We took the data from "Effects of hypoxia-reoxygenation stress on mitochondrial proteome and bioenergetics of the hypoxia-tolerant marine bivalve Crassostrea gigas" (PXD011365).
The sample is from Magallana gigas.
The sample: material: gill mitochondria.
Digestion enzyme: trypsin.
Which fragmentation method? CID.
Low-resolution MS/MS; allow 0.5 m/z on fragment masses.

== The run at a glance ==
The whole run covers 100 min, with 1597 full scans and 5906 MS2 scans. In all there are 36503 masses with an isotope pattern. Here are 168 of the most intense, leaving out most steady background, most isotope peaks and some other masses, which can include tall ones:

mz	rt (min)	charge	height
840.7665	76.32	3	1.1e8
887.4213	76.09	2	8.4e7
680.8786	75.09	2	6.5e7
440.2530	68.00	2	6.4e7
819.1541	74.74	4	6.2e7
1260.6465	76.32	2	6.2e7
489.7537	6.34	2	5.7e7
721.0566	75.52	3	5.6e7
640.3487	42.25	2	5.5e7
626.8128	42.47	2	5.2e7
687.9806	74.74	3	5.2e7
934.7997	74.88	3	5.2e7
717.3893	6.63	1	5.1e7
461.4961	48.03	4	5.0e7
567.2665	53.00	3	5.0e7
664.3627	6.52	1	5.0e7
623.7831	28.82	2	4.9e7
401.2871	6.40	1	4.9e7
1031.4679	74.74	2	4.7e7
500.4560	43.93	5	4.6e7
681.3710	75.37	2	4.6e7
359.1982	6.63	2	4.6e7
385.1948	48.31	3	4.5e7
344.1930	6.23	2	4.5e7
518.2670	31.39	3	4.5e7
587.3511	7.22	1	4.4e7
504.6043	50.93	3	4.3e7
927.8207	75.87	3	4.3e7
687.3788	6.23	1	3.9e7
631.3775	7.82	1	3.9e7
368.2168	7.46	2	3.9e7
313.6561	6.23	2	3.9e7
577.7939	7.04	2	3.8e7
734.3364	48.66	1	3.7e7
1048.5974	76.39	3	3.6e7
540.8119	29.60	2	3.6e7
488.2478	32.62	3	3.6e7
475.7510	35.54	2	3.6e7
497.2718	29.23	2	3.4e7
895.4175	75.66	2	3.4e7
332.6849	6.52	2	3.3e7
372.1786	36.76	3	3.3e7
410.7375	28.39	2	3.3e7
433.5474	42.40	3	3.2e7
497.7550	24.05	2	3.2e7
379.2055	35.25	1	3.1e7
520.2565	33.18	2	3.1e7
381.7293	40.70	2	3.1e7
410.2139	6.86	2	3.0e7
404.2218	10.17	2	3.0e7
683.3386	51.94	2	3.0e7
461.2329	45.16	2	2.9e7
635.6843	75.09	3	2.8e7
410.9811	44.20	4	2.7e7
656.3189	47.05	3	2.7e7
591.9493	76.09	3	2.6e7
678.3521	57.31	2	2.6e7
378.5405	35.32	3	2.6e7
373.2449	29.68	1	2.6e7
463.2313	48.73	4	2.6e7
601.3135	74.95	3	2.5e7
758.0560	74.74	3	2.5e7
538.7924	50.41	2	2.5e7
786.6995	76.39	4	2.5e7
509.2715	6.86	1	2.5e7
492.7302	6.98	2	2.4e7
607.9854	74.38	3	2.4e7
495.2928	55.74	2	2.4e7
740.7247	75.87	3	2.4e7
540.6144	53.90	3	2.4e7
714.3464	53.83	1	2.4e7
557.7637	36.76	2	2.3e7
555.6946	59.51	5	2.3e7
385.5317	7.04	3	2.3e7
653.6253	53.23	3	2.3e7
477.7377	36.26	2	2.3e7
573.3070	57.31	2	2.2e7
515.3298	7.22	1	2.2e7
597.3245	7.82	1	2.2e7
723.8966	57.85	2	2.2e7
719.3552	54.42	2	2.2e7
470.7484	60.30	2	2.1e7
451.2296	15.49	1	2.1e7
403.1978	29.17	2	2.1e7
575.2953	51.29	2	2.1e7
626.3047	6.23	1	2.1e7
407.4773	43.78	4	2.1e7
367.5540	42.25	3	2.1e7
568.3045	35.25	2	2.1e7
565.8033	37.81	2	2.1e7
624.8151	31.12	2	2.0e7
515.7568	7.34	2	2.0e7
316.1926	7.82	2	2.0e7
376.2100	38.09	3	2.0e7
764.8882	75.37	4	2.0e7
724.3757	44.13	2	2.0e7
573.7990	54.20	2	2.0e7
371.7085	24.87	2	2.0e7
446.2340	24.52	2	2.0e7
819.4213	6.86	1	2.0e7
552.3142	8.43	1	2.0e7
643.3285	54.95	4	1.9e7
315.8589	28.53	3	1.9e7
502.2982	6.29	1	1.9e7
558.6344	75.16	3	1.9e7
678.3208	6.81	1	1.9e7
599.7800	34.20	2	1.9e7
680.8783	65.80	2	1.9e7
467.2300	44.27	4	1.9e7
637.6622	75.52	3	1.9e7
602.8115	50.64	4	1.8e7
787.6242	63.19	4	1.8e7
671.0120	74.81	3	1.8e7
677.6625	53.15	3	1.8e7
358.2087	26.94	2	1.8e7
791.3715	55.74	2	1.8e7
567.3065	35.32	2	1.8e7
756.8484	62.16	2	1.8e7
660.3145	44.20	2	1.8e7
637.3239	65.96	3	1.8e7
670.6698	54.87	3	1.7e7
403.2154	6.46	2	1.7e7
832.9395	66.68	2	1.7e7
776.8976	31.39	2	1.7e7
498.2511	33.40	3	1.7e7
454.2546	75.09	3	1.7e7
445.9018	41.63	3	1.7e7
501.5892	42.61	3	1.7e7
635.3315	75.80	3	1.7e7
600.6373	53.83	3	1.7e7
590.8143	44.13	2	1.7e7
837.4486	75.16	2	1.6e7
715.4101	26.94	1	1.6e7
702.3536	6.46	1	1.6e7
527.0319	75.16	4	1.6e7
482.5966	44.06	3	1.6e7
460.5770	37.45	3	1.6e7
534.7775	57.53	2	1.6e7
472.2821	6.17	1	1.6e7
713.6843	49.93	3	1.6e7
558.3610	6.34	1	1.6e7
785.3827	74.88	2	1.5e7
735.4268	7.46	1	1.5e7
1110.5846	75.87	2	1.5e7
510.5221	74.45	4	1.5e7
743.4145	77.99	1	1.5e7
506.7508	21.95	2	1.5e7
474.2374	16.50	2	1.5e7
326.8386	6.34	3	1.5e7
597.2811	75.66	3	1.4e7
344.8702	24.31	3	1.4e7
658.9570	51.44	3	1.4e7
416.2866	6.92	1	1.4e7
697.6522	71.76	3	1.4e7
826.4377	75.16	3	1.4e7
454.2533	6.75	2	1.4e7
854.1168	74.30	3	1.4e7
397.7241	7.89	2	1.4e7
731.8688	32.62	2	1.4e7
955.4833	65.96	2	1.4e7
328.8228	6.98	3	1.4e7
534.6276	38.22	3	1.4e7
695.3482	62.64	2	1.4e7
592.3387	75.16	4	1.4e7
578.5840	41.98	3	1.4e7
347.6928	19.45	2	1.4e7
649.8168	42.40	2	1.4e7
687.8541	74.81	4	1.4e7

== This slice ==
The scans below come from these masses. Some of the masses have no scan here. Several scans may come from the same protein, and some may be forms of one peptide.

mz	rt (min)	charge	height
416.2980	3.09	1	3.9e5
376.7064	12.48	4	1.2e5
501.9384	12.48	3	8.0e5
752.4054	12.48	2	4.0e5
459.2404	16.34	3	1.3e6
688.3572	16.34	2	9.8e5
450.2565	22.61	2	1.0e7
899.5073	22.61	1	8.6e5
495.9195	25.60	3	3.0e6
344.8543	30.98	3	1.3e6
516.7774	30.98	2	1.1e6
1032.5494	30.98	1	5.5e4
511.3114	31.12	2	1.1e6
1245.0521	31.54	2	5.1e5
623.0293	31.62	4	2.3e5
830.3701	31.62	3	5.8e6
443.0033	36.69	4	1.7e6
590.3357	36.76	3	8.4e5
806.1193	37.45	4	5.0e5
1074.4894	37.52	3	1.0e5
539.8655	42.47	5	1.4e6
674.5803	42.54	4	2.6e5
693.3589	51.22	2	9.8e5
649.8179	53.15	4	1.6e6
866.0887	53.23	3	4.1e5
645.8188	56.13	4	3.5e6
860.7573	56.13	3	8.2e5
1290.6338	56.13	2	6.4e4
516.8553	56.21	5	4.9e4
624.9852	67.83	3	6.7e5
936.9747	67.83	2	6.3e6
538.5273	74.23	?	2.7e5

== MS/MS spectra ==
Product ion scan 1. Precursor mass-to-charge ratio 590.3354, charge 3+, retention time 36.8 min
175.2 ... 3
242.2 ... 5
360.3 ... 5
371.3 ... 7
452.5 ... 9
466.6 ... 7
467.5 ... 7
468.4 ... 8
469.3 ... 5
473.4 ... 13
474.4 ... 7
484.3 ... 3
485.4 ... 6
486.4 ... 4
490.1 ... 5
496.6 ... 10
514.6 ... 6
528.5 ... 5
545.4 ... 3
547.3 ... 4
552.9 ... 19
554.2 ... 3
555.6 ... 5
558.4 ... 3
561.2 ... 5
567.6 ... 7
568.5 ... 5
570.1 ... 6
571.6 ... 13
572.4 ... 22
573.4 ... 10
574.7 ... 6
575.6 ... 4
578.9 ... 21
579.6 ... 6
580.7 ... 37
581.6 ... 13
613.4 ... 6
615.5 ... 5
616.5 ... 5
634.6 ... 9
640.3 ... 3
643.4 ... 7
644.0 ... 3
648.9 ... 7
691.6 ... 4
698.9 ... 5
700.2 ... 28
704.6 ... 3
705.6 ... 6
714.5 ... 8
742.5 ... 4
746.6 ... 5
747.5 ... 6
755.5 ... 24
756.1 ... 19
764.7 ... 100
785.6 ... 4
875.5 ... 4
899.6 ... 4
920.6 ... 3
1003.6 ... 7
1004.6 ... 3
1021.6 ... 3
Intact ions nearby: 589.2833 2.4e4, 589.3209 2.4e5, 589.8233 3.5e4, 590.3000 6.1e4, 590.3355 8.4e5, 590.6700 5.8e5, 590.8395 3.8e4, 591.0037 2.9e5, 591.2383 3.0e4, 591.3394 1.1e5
Marked peaks:
| m/z | ion |
|---|---|
| 175.2 | y1 |
| 360.3 | y3 |
| 473.4 | y4 |
| 714.5 | y6 |
| 785.6 | y7 |
| 899.6 | y8 |
| 514.6 | y9^2+ |
| 578.9 | y10^2+ |
| 643.4 | y11^2+ |
| 700.2 | y12^2+ |
| 764.7 | y13^2+ |
| 552.9 | y14^3+ |
| 242.2 | b2 |
| 371.3 | b3 |
| 484.3 | b4 |
| 613.4 | b5 |
| 742.5 | b6 |
| 528.5 | b9^2+ |
| 705.6 | b12^2+ |
| 634.6 | y11-H2O^2+ |
| 755.5 | y13-H2O^2+ |
Candidates, best first:
  LKELEEKNAQLLNAR - 99%

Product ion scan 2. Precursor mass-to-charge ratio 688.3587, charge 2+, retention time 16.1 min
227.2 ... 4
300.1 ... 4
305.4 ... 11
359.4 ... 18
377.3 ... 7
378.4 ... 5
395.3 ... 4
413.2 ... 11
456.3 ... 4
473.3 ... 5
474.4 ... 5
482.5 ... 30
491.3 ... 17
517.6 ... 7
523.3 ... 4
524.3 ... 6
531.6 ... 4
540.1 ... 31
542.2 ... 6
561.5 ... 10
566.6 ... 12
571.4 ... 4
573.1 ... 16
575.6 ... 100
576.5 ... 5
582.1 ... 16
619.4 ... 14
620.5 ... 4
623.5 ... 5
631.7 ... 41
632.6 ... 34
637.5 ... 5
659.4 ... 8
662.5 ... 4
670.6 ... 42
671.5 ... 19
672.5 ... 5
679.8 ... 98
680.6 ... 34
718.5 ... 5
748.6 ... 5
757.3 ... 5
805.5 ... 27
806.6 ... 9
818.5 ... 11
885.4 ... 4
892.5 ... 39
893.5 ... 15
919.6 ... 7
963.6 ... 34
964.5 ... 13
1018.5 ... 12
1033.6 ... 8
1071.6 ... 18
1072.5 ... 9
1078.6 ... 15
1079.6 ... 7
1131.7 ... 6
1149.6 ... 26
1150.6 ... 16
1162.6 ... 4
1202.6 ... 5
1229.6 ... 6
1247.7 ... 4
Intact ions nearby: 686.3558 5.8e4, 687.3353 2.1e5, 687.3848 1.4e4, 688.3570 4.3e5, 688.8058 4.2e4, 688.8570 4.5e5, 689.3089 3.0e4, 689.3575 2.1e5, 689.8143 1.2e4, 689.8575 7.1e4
Marked peaks:
| m/z | ion |
|---|---|
| 305.4 | y3 |
| 491.3 | y5 |
| 619.4 | y6 |
| 748.6 | y7 |
| 805.5 | y8 |
| 892.5 | y9 |
| 963.6 | y10 |
| 482.5 | y10^2+ |
| 1078.6 | y11 |
| 540.1 | y11^2+ |
| 1149.6 | y12 |
| 575.6 | y12^2+ |
| 631.7 | y13^2+ |
| 227.2 | b2 |
| 413.2 | b4 |
| 571.4 | b6 |
| 757.3 | b8 |
| 1071.6 | b11 |
| 1229.6 | b13 |
| 1131.7 | y12-H2O |
| 395.3 | b4-H2O |
| 456.3 | a5 |
| 679.8 | precursor-H2O^2+ |
| 620.5 | y6 13C |
| 806.6 | y8 13C |
| 893.5 | y9 13C |
| 964.5 | y10 13C |
| 1072.5 | b11 13C |
| 1079.6 | y11 13C |
| 1150.6 | y12 13C |
Candidates, best first:
  LLADASGEKGESAK - 99%

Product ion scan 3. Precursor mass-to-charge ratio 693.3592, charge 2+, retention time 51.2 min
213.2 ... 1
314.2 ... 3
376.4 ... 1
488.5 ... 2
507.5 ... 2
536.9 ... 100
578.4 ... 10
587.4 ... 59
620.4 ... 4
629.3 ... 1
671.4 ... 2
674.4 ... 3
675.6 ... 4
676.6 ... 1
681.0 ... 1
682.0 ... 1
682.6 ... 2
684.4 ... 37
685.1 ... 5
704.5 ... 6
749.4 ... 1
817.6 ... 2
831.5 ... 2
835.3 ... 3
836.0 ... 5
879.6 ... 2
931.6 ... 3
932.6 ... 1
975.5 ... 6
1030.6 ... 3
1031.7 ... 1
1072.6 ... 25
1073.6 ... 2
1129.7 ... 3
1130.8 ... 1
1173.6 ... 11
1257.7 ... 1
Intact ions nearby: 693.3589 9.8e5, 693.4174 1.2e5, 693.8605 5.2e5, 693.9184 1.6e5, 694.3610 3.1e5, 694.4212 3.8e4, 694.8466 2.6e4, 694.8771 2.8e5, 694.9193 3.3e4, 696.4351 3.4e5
Marked peaks:
| m/z | ion |
|---|---|
| 620.4 | y6 |
| 975.5 | y9 |
| 488.5 | y9^2+ |
| 1072.6 | y10 |
| 536.9 | y10^2+ |
| 1173.6 | y11 |
| 587.4 | y11^2+ |
| 213.2 | b2 |
| 314.2 | b3 |
| 879.6 | b8 |
| 578.4 | y11-H2O^2+ |
| 684.4 | precursor-H2O^2+ |
| 1073.6 | y10 13C |
Candidates, best first:
  LVTPPEEIMSGGR - 99%

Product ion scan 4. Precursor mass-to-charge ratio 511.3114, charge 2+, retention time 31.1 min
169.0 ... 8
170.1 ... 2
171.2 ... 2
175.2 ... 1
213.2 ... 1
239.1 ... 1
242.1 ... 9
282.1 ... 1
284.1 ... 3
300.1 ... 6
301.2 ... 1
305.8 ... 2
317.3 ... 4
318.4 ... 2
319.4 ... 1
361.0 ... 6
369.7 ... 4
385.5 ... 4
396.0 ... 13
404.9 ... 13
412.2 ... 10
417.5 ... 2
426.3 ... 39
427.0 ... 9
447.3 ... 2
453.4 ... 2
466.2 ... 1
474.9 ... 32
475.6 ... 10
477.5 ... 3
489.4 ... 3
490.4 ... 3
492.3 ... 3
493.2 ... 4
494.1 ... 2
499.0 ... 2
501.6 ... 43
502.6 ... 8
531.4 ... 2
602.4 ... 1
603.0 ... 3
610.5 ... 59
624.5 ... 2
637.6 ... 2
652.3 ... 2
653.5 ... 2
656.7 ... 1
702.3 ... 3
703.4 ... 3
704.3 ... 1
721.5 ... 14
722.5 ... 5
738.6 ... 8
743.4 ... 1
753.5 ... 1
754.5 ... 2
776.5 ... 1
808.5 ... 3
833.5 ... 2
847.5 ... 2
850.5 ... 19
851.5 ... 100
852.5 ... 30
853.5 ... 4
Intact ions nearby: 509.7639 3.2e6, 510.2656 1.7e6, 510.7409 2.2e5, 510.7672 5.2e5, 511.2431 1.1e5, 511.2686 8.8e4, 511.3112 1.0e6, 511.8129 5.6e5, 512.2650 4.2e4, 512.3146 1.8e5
Marked peaks:
| m/z | ion |
|---|---|
| 385.5 | y3 |
| 610.5 | y5 |
| 738.6 | y6 |
| 851.5 | y7 |
| 426.3 | y7^2+ |
| 284.1 | b3 |
| 412.2 | b4 |
| 637.6 | b6 |
| 847.5 | b8 |
| 721.5 | y6-NH3 |
| 492.3 | b5-NH3 |
| 722.5 | y6-NH3 13C |
| 852.5 | y7 13C |
Candidates, best first:
  AVLQPQPIR - 98%

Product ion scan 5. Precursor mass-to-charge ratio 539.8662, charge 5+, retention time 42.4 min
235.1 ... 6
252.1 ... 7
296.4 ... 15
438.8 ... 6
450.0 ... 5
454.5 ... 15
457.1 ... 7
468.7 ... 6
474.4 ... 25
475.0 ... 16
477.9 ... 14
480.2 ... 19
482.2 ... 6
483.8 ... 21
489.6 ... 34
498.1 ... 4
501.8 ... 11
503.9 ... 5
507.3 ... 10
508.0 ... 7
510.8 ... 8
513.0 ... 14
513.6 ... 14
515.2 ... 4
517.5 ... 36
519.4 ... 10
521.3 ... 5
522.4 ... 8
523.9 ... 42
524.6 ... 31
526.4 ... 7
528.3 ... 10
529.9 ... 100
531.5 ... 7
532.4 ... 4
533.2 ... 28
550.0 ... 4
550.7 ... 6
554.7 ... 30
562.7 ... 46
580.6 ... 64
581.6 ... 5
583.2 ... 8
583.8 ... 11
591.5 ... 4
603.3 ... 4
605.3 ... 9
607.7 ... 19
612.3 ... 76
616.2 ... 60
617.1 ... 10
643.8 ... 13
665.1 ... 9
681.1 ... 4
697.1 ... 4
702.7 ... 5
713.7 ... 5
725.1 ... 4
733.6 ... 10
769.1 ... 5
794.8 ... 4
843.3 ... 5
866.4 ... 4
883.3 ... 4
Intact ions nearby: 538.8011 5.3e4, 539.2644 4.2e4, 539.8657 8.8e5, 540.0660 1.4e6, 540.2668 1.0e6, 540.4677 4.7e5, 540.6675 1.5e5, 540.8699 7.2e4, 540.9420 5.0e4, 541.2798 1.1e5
Marked peaks:
| m/z | ion |
|---|---|
| 591.5 | y4 |
| 296.4 | y4^2+ |
| 474.4 | y8^2+ |
| 523.9 | y9^2+ |
| 580.6 | y10^2+ |
| 616.2 | y11^2+ |
| 529.9 | y14^3+ |
| 562.7 | y15^3+ |
| 605.3 | y16^3+ |
| 252.1 | b2 |
| 482.2 | b4 |
| 883.3 | b8 |
| 554.7 | b10^2+ |
| 665.1 | b12^2+ |
| 733.6 | b13^2+ |
| 489.6 | b13^3+ |
| 513.0 | b14^3+ |
| 583.8 | b16^3+ |
| 235.1 | b2-NH3 |
Candidates, best first:
  NHDDGTQDKPYGHALVAGIDRYPR - 99%

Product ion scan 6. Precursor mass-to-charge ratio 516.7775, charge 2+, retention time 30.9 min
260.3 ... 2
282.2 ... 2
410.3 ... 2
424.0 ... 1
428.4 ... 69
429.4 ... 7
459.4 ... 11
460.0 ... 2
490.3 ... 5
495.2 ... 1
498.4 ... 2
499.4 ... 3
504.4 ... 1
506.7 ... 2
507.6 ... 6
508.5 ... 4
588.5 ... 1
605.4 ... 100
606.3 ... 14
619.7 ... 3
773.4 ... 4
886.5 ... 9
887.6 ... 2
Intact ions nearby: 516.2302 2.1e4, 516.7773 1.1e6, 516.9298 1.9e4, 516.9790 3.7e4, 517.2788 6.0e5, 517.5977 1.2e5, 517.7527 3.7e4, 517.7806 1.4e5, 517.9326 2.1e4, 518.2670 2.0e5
Marked peaks:
| m/z | ion |
|---|---|
| 260.3 | y2 |
| 428.4 | y4 |
| 459.4 | y8^2+ |
| 490.3 | b4 |
| 605.4 | b5 |
| 773.4 | b7 |
| 886.5 | b8 |
| 429.4 | y4 13C |
| 606.3 | b5 13C |
| 887.6 | b8 13C |
Candidates, best first:
  DAFRDPALK - 99%

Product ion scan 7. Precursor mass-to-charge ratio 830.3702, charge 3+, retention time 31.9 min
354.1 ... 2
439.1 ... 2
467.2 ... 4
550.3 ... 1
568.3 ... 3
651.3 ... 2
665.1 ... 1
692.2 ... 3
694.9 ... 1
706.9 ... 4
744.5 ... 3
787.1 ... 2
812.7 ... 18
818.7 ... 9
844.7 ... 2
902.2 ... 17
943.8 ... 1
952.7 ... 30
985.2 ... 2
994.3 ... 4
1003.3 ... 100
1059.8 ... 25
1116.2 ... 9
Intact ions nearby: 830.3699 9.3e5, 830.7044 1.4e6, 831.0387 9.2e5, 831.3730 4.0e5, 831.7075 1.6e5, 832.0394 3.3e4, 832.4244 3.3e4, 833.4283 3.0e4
Marked peaks:
| m/z | ion |
|---|---|
| 844.7 | y16^2+ |
| 902.2 | y17^2+ |
| 952.7 | y18^2+ |
| 1003.3 | y19^2+ |
| 1059.8 | y20^2+ |
| 706.9 | y20^3+ |
| 1116.2 | y21^2+ |
| 744.5 | y21^3+ |
| 467.2 | b4-H2O |
| 568.3 | b5-H2O |
Candidates, best first:
  EEIITTDDEDTSNNNSVSGSHPK - 90%

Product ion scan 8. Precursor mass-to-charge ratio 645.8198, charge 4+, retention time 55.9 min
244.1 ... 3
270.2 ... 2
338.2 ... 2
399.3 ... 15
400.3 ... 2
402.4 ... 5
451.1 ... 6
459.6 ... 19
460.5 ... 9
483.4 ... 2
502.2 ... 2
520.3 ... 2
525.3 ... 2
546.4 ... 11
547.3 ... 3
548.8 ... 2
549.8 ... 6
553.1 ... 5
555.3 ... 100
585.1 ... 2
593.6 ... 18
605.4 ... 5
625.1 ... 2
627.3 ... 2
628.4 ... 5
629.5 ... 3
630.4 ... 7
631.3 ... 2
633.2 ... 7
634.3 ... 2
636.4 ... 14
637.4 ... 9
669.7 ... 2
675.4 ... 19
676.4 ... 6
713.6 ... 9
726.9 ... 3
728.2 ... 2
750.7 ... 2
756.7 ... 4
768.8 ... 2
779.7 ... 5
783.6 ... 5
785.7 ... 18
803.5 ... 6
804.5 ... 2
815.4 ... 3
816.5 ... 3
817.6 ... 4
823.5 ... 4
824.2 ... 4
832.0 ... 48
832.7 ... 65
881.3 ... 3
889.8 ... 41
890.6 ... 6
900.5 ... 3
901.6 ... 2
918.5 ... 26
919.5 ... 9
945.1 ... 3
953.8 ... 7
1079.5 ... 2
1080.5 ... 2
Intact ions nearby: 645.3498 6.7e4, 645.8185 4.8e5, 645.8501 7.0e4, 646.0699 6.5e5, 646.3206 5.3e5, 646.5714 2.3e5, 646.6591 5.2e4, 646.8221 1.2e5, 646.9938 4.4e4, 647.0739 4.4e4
Marked peaks:
| m/z | ion |
|---|---|
| 636.4 | y5 |
| 548.8 | y9^2+ |
| 605.4 | y10^2+ |
| 783.6 | y13^2+ |
| 832.0 | y14^2+ |
| 555.3 | y14^3+ |
| 889.8 | y15^2+ |
| 593.6 | y15^3+ |
| 270.2 | b2 |
| 399.3 | b3 |
| 546.4 | b4 |
| 675.4 | b5 |
| 803.5 | b6 |
| 402.4 | b6^2+ |
| 918.5 | b7 |
| 459.6 | b7^2+ |
| 900.5 | b7-H2O |
| 400.3 | b3 13C |
| 547.3 | b4 13C |
| 676.4 | b5 13C |
| 804.5 | b6 13C |
| 901.6 | b7-H2O 13C |
| 919.5 | b7 13C |
Candidates, best first:
  RIEFEQDPNNQIMVTEDFAKR - 99%

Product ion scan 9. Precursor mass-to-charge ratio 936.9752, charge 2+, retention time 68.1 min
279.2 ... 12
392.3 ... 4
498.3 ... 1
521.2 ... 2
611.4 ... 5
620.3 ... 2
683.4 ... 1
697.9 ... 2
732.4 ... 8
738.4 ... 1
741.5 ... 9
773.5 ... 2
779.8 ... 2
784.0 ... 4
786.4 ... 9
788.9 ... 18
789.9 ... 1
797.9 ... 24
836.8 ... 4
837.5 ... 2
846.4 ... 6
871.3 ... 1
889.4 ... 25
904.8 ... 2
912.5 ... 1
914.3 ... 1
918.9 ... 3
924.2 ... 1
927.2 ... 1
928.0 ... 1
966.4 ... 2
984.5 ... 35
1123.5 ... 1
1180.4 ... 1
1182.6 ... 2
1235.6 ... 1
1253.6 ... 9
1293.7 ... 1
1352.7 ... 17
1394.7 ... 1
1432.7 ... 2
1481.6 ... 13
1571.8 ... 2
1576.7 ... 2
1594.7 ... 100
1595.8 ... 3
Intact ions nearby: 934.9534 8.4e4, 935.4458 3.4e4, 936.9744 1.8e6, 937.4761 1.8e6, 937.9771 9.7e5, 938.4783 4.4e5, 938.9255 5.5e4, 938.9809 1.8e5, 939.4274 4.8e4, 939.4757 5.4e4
Marked peaks:
| m/z | ion |
|---|---|
| 279.2 | y2 |
| 392.3 | y3 |
| 521.2 | y4 |
| 620.3 | y5 |
| 889.4 | y8 |
| 786.4 | y14^2+ |
| 836.8 | y15^2+ |
| 984.5 | b9 |
| 1182.6 | b11 |
| 1253.6 | b12 |
| 1352.7 | b13 |
| 1481.6 | b14 |
| 741.5 | b14^2+ |
| 1594.7 | b15 |
| 797.9 | b15^2+ |
| 846.4 | b16^2+ |
| 966.4 | b9-H2O |
| 1235.6 | b12-H2O |
| 732.4 | b14-H2O^2+ |
| 788.9 | b15-H2O^2+ |
| 1595.8 | b15 13C |
Candidates, best first:
  SITPGDHYIPTAVELPY - 99%

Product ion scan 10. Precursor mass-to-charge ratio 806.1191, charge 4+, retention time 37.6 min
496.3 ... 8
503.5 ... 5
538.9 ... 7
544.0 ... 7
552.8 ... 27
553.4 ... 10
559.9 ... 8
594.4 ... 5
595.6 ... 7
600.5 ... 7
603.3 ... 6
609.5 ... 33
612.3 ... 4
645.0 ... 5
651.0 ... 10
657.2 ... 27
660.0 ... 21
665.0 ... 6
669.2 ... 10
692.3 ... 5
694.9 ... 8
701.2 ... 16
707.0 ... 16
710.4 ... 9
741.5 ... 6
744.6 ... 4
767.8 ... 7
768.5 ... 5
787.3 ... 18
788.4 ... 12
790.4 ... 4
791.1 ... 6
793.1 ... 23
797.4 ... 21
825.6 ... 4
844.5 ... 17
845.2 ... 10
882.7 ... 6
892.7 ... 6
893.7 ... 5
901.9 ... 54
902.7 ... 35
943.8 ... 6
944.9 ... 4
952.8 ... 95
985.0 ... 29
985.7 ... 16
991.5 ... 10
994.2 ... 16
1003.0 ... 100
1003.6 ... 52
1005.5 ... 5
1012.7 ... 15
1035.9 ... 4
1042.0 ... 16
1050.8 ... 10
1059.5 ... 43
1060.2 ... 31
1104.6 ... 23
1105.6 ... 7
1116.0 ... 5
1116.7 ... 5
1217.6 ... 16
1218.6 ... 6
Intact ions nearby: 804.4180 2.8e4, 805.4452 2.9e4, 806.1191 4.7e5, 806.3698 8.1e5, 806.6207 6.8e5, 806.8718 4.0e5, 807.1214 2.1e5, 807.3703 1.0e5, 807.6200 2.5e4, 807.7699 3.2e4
Relative to scan 7, the neutral mass is about 732.36 Da heavier. The peaks in common include scan 7's y17^2+, y18^2+, y19^2+, y20^2+, y20^3+ and y21^2+.
Marked peaks:
| m/z | ion |
|---|---|
| 612.3 | y6 |
| 901.9 | y17^2+ |
| 952.8 | y18^2+ |
| 1003.0 | y19^2+ |
| 669.2 | y19^3+ |
| 1059.5 | y20^2+ |
| 707.0 | y20^3+ |
| 1116.0 | y21^2+ |
| 1012.7 | y28^3+ |
| 991.5 | b9 |
| 496.3 | b9^2+ |
| 1104.6 | b10 |
| 552.8 | b10^2+ |
| 1217.6 | b11 |
| 609.5 | b11^2+ |
| 660.0 | b12^2+ |
| 710.4 | b13^2+ |
| 825.6 | b15^2+ |
| 787.3 | y15^2+ or y22^3+ |
| 844.5 | y16^2+ or b8-H2O |
| 1105.6 | b10 13C |
| 1218.6 | b11 13C |
Candidates, best first:
  VSGM(ox)SVREEIITTDDEDTSNNNSVSGSHPK - 90%

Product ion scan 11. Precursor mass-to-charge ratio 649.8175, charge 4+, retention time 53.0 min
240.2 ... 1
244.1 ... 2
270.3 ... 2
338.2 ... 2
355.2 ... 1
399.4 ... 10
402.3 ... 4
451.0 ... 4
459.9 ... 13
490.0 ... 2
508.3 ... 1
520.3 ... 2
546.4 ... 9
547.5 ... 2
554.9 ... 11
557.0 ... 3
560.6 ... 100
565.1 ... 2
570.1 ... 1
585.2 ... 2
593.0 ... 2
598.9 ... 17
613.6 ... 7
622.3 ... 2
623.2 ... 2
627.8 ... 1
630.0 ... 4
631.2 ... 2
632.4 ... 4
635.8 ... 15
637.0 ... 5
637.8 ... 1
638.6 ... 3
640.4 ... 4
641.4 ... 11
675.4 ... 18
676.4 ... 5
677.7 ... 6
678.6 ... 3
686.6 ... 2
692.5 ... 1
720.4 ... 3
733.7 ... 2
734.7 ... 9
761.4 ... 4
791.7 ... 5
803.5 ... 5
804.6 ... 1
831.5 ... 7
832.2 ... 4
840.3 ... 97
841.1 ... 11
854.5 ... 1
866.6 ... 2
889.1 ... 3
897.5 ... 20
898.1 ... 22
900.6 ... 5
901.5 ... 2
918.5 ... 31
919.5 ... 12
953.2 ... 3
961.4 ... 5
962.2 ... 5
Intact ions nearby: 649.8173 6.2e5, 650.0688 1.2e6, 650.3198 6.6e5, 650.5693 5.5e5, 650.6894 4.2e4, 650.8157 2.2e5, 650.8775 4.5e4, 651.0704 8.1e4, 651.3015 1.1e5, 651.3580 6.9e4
Against scan 8, this peptide measures about 15.99 Da heavier. The peaks in common include scan 8's b3, b4, b5, b6, b6^2+, b7 and b7^2+. Shifted by that mass, divided by the ion's charge: scan 8's y13^2+ to 791.7, y14^2+ to 840.3, y14^3+ to 560.6, y15^2+ to 897.5, y15^3+ to 598.9.
Marked peaks:
| m/z | ion |
|---|---|
| 734.7 | y12^2+ |
| 791.7 | y13^2+ |
| 840.3 | y14^2+ |
| 560.6 | y14^3+ |
| 897.5 | y15^2+ |
| 598.9 | y15^3+ |
| 961.4 | y16^2+ |
| 641.4 | y16^3+ |
| 399.4 | b3 |
| 546.4 | b4 |
| 675.4 | b5 |
| 803.5 | b6 |
| 402.3 | b6^2+ |
| 918.5 | b7 |
| 459.9 | b7^2+ |
| 622.3 | b10^2+ |
| 686.6 | b11^2+ |
| 900.6 | b7-H2O |
| 547.5 | b4 13C |
| 676.4 | b5 13C |
| 804.6 | b6 13C |
| 919.5 | b7 13C |
Candidates, best first:
  RIEFEQDPNNQIM(ox)VTEDFAKR - 99%

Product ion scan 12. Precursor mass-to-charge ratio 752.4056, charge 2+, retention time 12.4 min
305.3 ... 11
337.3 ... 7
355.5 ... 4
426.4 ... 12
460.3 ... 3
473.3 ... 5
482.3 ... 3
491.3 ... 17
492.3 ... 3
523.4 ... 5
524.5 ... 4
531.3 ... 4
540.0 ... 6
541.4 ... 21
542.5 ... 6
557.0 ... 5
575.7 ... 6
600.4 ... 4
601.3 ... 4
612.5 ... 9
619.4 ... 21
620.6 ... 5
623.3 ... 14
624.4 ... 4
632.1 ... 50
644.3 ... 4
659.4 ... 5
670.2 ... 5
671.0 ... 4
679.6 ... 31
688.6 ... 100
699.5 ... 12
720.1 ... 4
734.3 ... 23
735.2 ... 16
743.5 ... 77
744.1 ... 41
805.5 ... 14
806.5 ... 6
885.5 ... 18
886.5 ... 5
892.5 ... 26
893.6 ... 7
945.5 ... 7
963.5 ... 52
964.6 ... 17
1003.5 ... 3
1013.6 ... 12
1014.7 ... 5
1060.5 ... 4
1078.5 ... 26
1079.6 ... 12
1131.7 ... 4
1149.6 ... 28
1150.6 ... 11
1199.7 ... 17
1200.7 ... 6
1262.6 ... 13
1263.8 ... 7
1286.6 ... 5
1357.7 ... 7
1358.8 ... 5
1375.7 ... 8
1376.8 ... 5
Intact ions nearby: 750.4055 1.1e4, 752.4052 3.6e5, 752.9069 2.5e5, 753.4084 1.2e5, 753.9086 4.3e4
Against scan 2, the neutral mass is about 128.09 Da heavier. The peaks in common include scan 2's y8, y9, y10, y10^2+, y11, y11^2+, y12 and y13^2+. Moved by the same mass: scan 2's b2 to 355.5 (b3 here), b4 to 541.4 (b5 here), b6 to 699.5 (b7 here), b8 to 885.5 (b9 here), b11 to 1199.7 (b12 here).
Marked peaks:
| m/z | ion |
|---|---|
| 305.3 | y3 |
| 491.3 | y5 |
| 619.4 | y6 |
| 805.5 | y8 |
| 892.5 | y9 |
| 963.5 | y10 |
| 482.3 | y10^2+ |
| 1078.5 | y11 |
| 540.0 | y11^2+ |
| 1149.6 | y12 |
| 1262.6 | y13 |
| 632.1 | y13^2+ |
| 1375.7 | y14 |
| 688.6 | y14^2+ |
| 355.5 | b3 |
| 426.4 | b4 |
| 541.4 | b5 |
| 612.5 | b6 |
| 699.5 | b7 |
| 885.5 | b9 |
| 1013.6 | b10 |
| 1199.7 | b12 |
| 1286.6 | b13 |
| 601.3 | y6-H2O |
| 945.5 | y10-H2O |
| 1060.5 | y11-H2O |
| 1131.7 | y12-H2O |
| 337.3 | b3-H2O |
| 523.4 | b5-H2O |
| 679.6 | b14^2+ or y14-H2O^2+ |
| 743.5 | precursor-H2O^2+ |
| 492.3 | y5 13C |
| 542.5 | b5 13C |
| 620.6 | y6 13C |
| 806.5 | y8 13C |
| 886.5 | b9 13C |
| 893.6 | y9 13C |
| 964.6 | y10 13C |
| 1014.7 | b10 13C |
| 1079.6 | y11 13C |
| 1150.6 | y12 13C |
| 1200.7 | b12 13C |
| 1263.8 | y13 13C |
| 1376.8 | y14 13C |
Candidates, best first:
  KLLADASGEKGESAK - 99%

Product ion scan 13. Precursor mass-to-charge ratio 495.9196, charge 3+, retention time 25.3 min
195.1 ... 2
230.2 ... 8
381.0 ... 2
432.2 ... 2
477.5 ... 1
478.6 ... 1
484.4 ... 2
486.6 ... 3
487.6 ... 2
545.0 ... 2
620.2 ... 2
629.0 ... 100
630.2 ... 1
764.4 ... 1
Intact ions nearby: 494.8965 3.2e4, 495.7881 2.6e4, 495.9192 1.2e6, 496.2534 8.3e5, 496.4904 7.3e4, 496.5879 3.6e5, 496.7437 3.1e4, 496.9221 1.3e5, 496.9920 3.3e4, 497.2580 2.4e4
Marked peaks:
| m/z | ion |
|---|---|
| 764.4 | y7 |
| 629.0 | y12^2+ |
| 230.2 | b2 |
Candidates, best first:
  TQPAPNLPDGPNHK - 60%

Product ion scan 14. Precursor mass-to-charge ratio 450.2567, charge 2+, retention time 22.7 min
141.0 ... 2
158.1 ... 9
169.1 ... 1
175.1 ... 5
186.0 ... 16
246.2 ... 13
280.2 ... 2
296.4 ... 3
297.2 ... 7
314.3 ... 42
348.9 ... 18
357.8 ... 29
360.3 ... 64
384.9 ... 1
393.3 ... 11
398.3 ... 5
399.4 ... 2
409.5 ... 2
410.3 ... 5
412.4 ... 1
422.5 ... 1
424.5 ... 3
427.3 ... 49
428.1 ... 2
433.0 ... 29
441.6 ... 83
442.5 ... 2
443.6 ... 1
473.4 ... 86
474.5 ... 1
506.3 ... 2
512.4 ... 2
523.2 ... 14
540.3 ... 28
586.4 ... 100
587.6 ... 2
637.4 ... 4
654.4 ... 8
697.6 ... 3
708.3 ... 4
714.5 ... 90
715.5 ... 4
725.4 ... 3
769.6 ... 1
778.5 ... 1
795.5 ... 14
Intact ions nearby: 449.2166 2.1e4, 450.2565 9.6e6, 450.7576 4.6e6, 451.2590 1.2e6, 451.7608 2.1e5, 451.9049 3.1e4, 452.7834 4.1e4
Relative to scan 1, this peptide measures about 869.49 Da lighter. The peaks in common include that scan's y1, y3, y4 and y6.
Marked peaks:
| m/z | ion |
|---|---|
| 175.1 | y1 |
| 246.2 | y2 |
| 360.3 | y3 |
| 473.4 | y4 |
| 586.4 | y5 |
| 714.5 | y6 |
| 357.8 | y6^2+ |
| 393.3 | y7^2+ |
| 186.0 | b2 |
| 314.3 | b3 |
| 427.3 | b4 |
| 540.3 | b5 |
| 654.4 | b6 |
| 725.4 | b7 |
| 297.2 | b3-NH3 |
| 410.3 | b4-NH3 |
| 637.4 | b6-NH3 |
| 708.3 | b7-NH3 |
| 158.1 | a2 or y1-NH3 |
| 441.6 | precursor-H2O^2+ |
| 428.1 | b4 13C |
| 474.5 | y4 13C |
| 587.6 | y5 13C |
| 715.5 | y6 13C |
Candidates, best first:
  NAQLLNAR - 99%

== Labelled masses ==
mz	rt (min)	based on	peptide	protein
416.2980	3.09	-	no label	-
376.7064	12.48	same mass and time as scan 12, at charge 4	KLLADASGEKGESAK	NADH dehydrogenase [ubiquinone] 1 alpha subcomplex subunit 7 (A0A8W8K8P3)
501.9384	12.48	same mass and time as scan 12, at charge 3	KLLADASGEKGESAK	NADH dehydrogenase [ubiquinone] 1 alpha subcomplex subunit 7 (A0A8W8K8P3)
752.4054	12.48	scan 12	KLLADASGEKGESAK	NADH dehydrogenase [ubiquinone] 1 alpha subcomplex subunit 7 (A0A8W8K8P3)
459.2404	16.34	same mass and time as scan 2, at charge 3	LLADASGEKGESAK	NADH dehydrogenase [ubiquinone] 1 alpha subcomplex subunit 7 (A0A8W8K8P3)
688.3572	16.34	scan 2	LLADASGEKGESAK	NADH dehydrogenase [ubiquinone] 1 alpha subcomplex subunit 7 (A0A8W8K8P3)
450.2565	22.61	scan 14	NAQLLNAR	Coiled-coil-helix-coiled-coil-helix domain-containing protein 3, mitochondrial (A0A8W8MPJ6)
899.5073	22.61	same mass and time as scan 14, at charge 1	NAQLLNAR	Coiled-coil-helix-coiled-coil-helix domain-containing protein 3, mitochondrial (A0A8W8MPJ6)
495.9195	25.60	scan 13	TQPAPNLPDGPNHK (uncertain)	NADH dehydrogenase [ubiquinone] 1 alpha subcomplex subunit 7 (A0A8W8K8P3), if the peptide is right
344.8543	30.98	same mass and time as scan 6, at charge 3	DAFRDPALK	60S ribosomal protein L27 (A0A8W8M7W6)
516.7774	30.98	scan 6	DAFRDPALK	60S ribosomal protein L27 (A0A8W8M7W6)
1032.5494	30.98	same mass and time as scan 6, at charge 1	DAFRDPALK	60S ribosomal protein L27 (A0A8W8M7W6)
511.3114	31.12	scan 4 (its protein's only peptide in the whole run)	AVLQPQPIR	Ras-related C3 botulinum toxin substrate 2 (K1Q8Z8) (rests on one peptide)
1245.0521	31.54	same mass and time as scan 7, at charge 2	EEIITTDDEDTSNNNSVSGSHPK	Apextrin C-terminal domain-containing protein (A0A8W8LM76)
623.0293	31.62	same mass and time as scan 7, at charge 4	EEIITTDDEDTSNNNSVSGSHPK	Apextrin C-terminal domain-containing protein (A0A8W8LM76)
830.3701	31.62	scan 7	EEIITTDDEDTSNNNSVSGSHPK	Apextrin C-terminal domain-containing protein (A0A8W8LM76)
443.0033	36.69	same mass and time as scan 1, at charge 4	LKELEEKNAQLLNAR	Coiled-coil-helix-coiled-coil-helix domain-containing protein 3, mitochondrial (A0A8W8MPJ6)
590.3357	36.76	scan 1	LKELEEKNAQLLNAR	Coiled-coil-helix-coiled-coil-helix domain-containing protein 3, mitochondrial (A0A8W8MPJ6)
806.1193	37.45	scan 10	VSGM(ox)SVREEIITTDDEDTSNNNSVSGSHPK	Apextrin C-terminal domain-containing protein (A0A8W8LM76)
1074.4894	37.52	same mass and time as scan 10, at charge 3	VSGM(ox)SVREEIITTDDEDTSNNNSVSGSHPK	Apextrin C-terminal domain-containing protein (A0A8W8LM76)
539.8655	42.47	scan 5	NHDDGTQDKPYGHALVAGIDRYPR	60S ribosomal protein L27 (A0A8W8M7W6)
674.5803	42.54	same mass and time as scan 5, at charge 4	NHDDGTQDKPYGHALVAGIDRYPR	60S ribosomal protein L27 (A0A8W8M7W6)
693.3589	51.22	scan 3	LVTPPEEIMSGGR	NADH dehydrogenase [ubiquinone] 1 alpha subcomplex subunit 7 (A0A8W8K8P3)
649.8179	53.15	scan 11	RIEFEQDPNNQIM(ox)VTEDFAKR	Coiled-coil-helix-coiled-coil-helix domain-containing protein 3, mitochondrial (A0A8W8MPJ6)
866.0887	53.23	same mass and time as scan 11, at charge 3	RIEFEQDPNNQIM(ox)VTEDFAKR	Coiled-coil-helix-coiled-coil-helix domain-containing protein 3, mitochondrial (A0A8W8MPJ6)
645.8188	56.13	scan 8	RIEFEQDPNNQIMVTEDFAKR	Coiled-coil-helix-coiled-coil-helix domain-containing protein 3, mitochondrial (A0A8W8MPJ6)
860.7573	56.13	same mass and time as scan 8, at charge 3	RIEFEQDPNNQIMVTEDFAKR	Coiled-coil-helix-coiled-coil-helix domain-containing protein 3, mitochondrial (A0A8W8MPJ6)
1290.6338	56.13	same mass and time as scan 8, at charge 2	RIEFEQDPNNQIMVTEDFAKR	Coiled-coil-helix-coiled-coil-helix domain-containing protein 3, mitochondrial (A0A8W8MPJ6)
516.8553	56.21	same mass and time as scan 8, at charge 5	RIEFEQDPNNQIMVTEDFAKR	Coiled-coil-helix-coiled-coil-helix domain-containing protein 3, mitochondrial (A0A8W8MPJ6)
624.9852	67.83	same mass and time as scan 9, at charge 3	SITPGDHYIPTAVELPY	NADH dehydrogenase [ubiquinone] 1 alpha subcomplex subunit 7 (A0A8W8K8P3)
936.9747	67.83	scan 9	SITPGDHYIPTAVELPY	NADH dehydrogenase [ubiquinone] 1 alpha subcomplex subunit 7 (A0A8W8K8P3)
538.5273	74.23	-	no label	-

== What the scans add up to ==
- Scans 1, 8, 11 and 14: 3 peptides of Coiled-coil-helix-coiled-coil-helix domain-containing protein 3, mitochondrial (A0A8W8MPJ6, Magallana gigas). These scans cover residues 9-29 and 59-73 of its 141 residues.
- Scans 2, 3, 9 and 12: 4 peptides of NADH dehydrogenase [ubiquinone] 1 alpha subcomplex subunit 7 (A0A8W8K8P3, Magallana gigas). These scans cover residues 64-91 and 95-111 of its 111 residues. Scan 13 may belong here too.
- Scans 5 and 6: 2 peptides of 60S ribosomal protein L27 (A0A8W8M7W6, Magallana gigas). These scans cover residues 28-51 and 99-107 of its 136 residues.
- Scans 7 and 10: 2 peptides of Apextrin C-terminal domain-containing protein (A0A8W8LM76, Magallana gigas). These scans cover residues 175-204 of its 219 residues.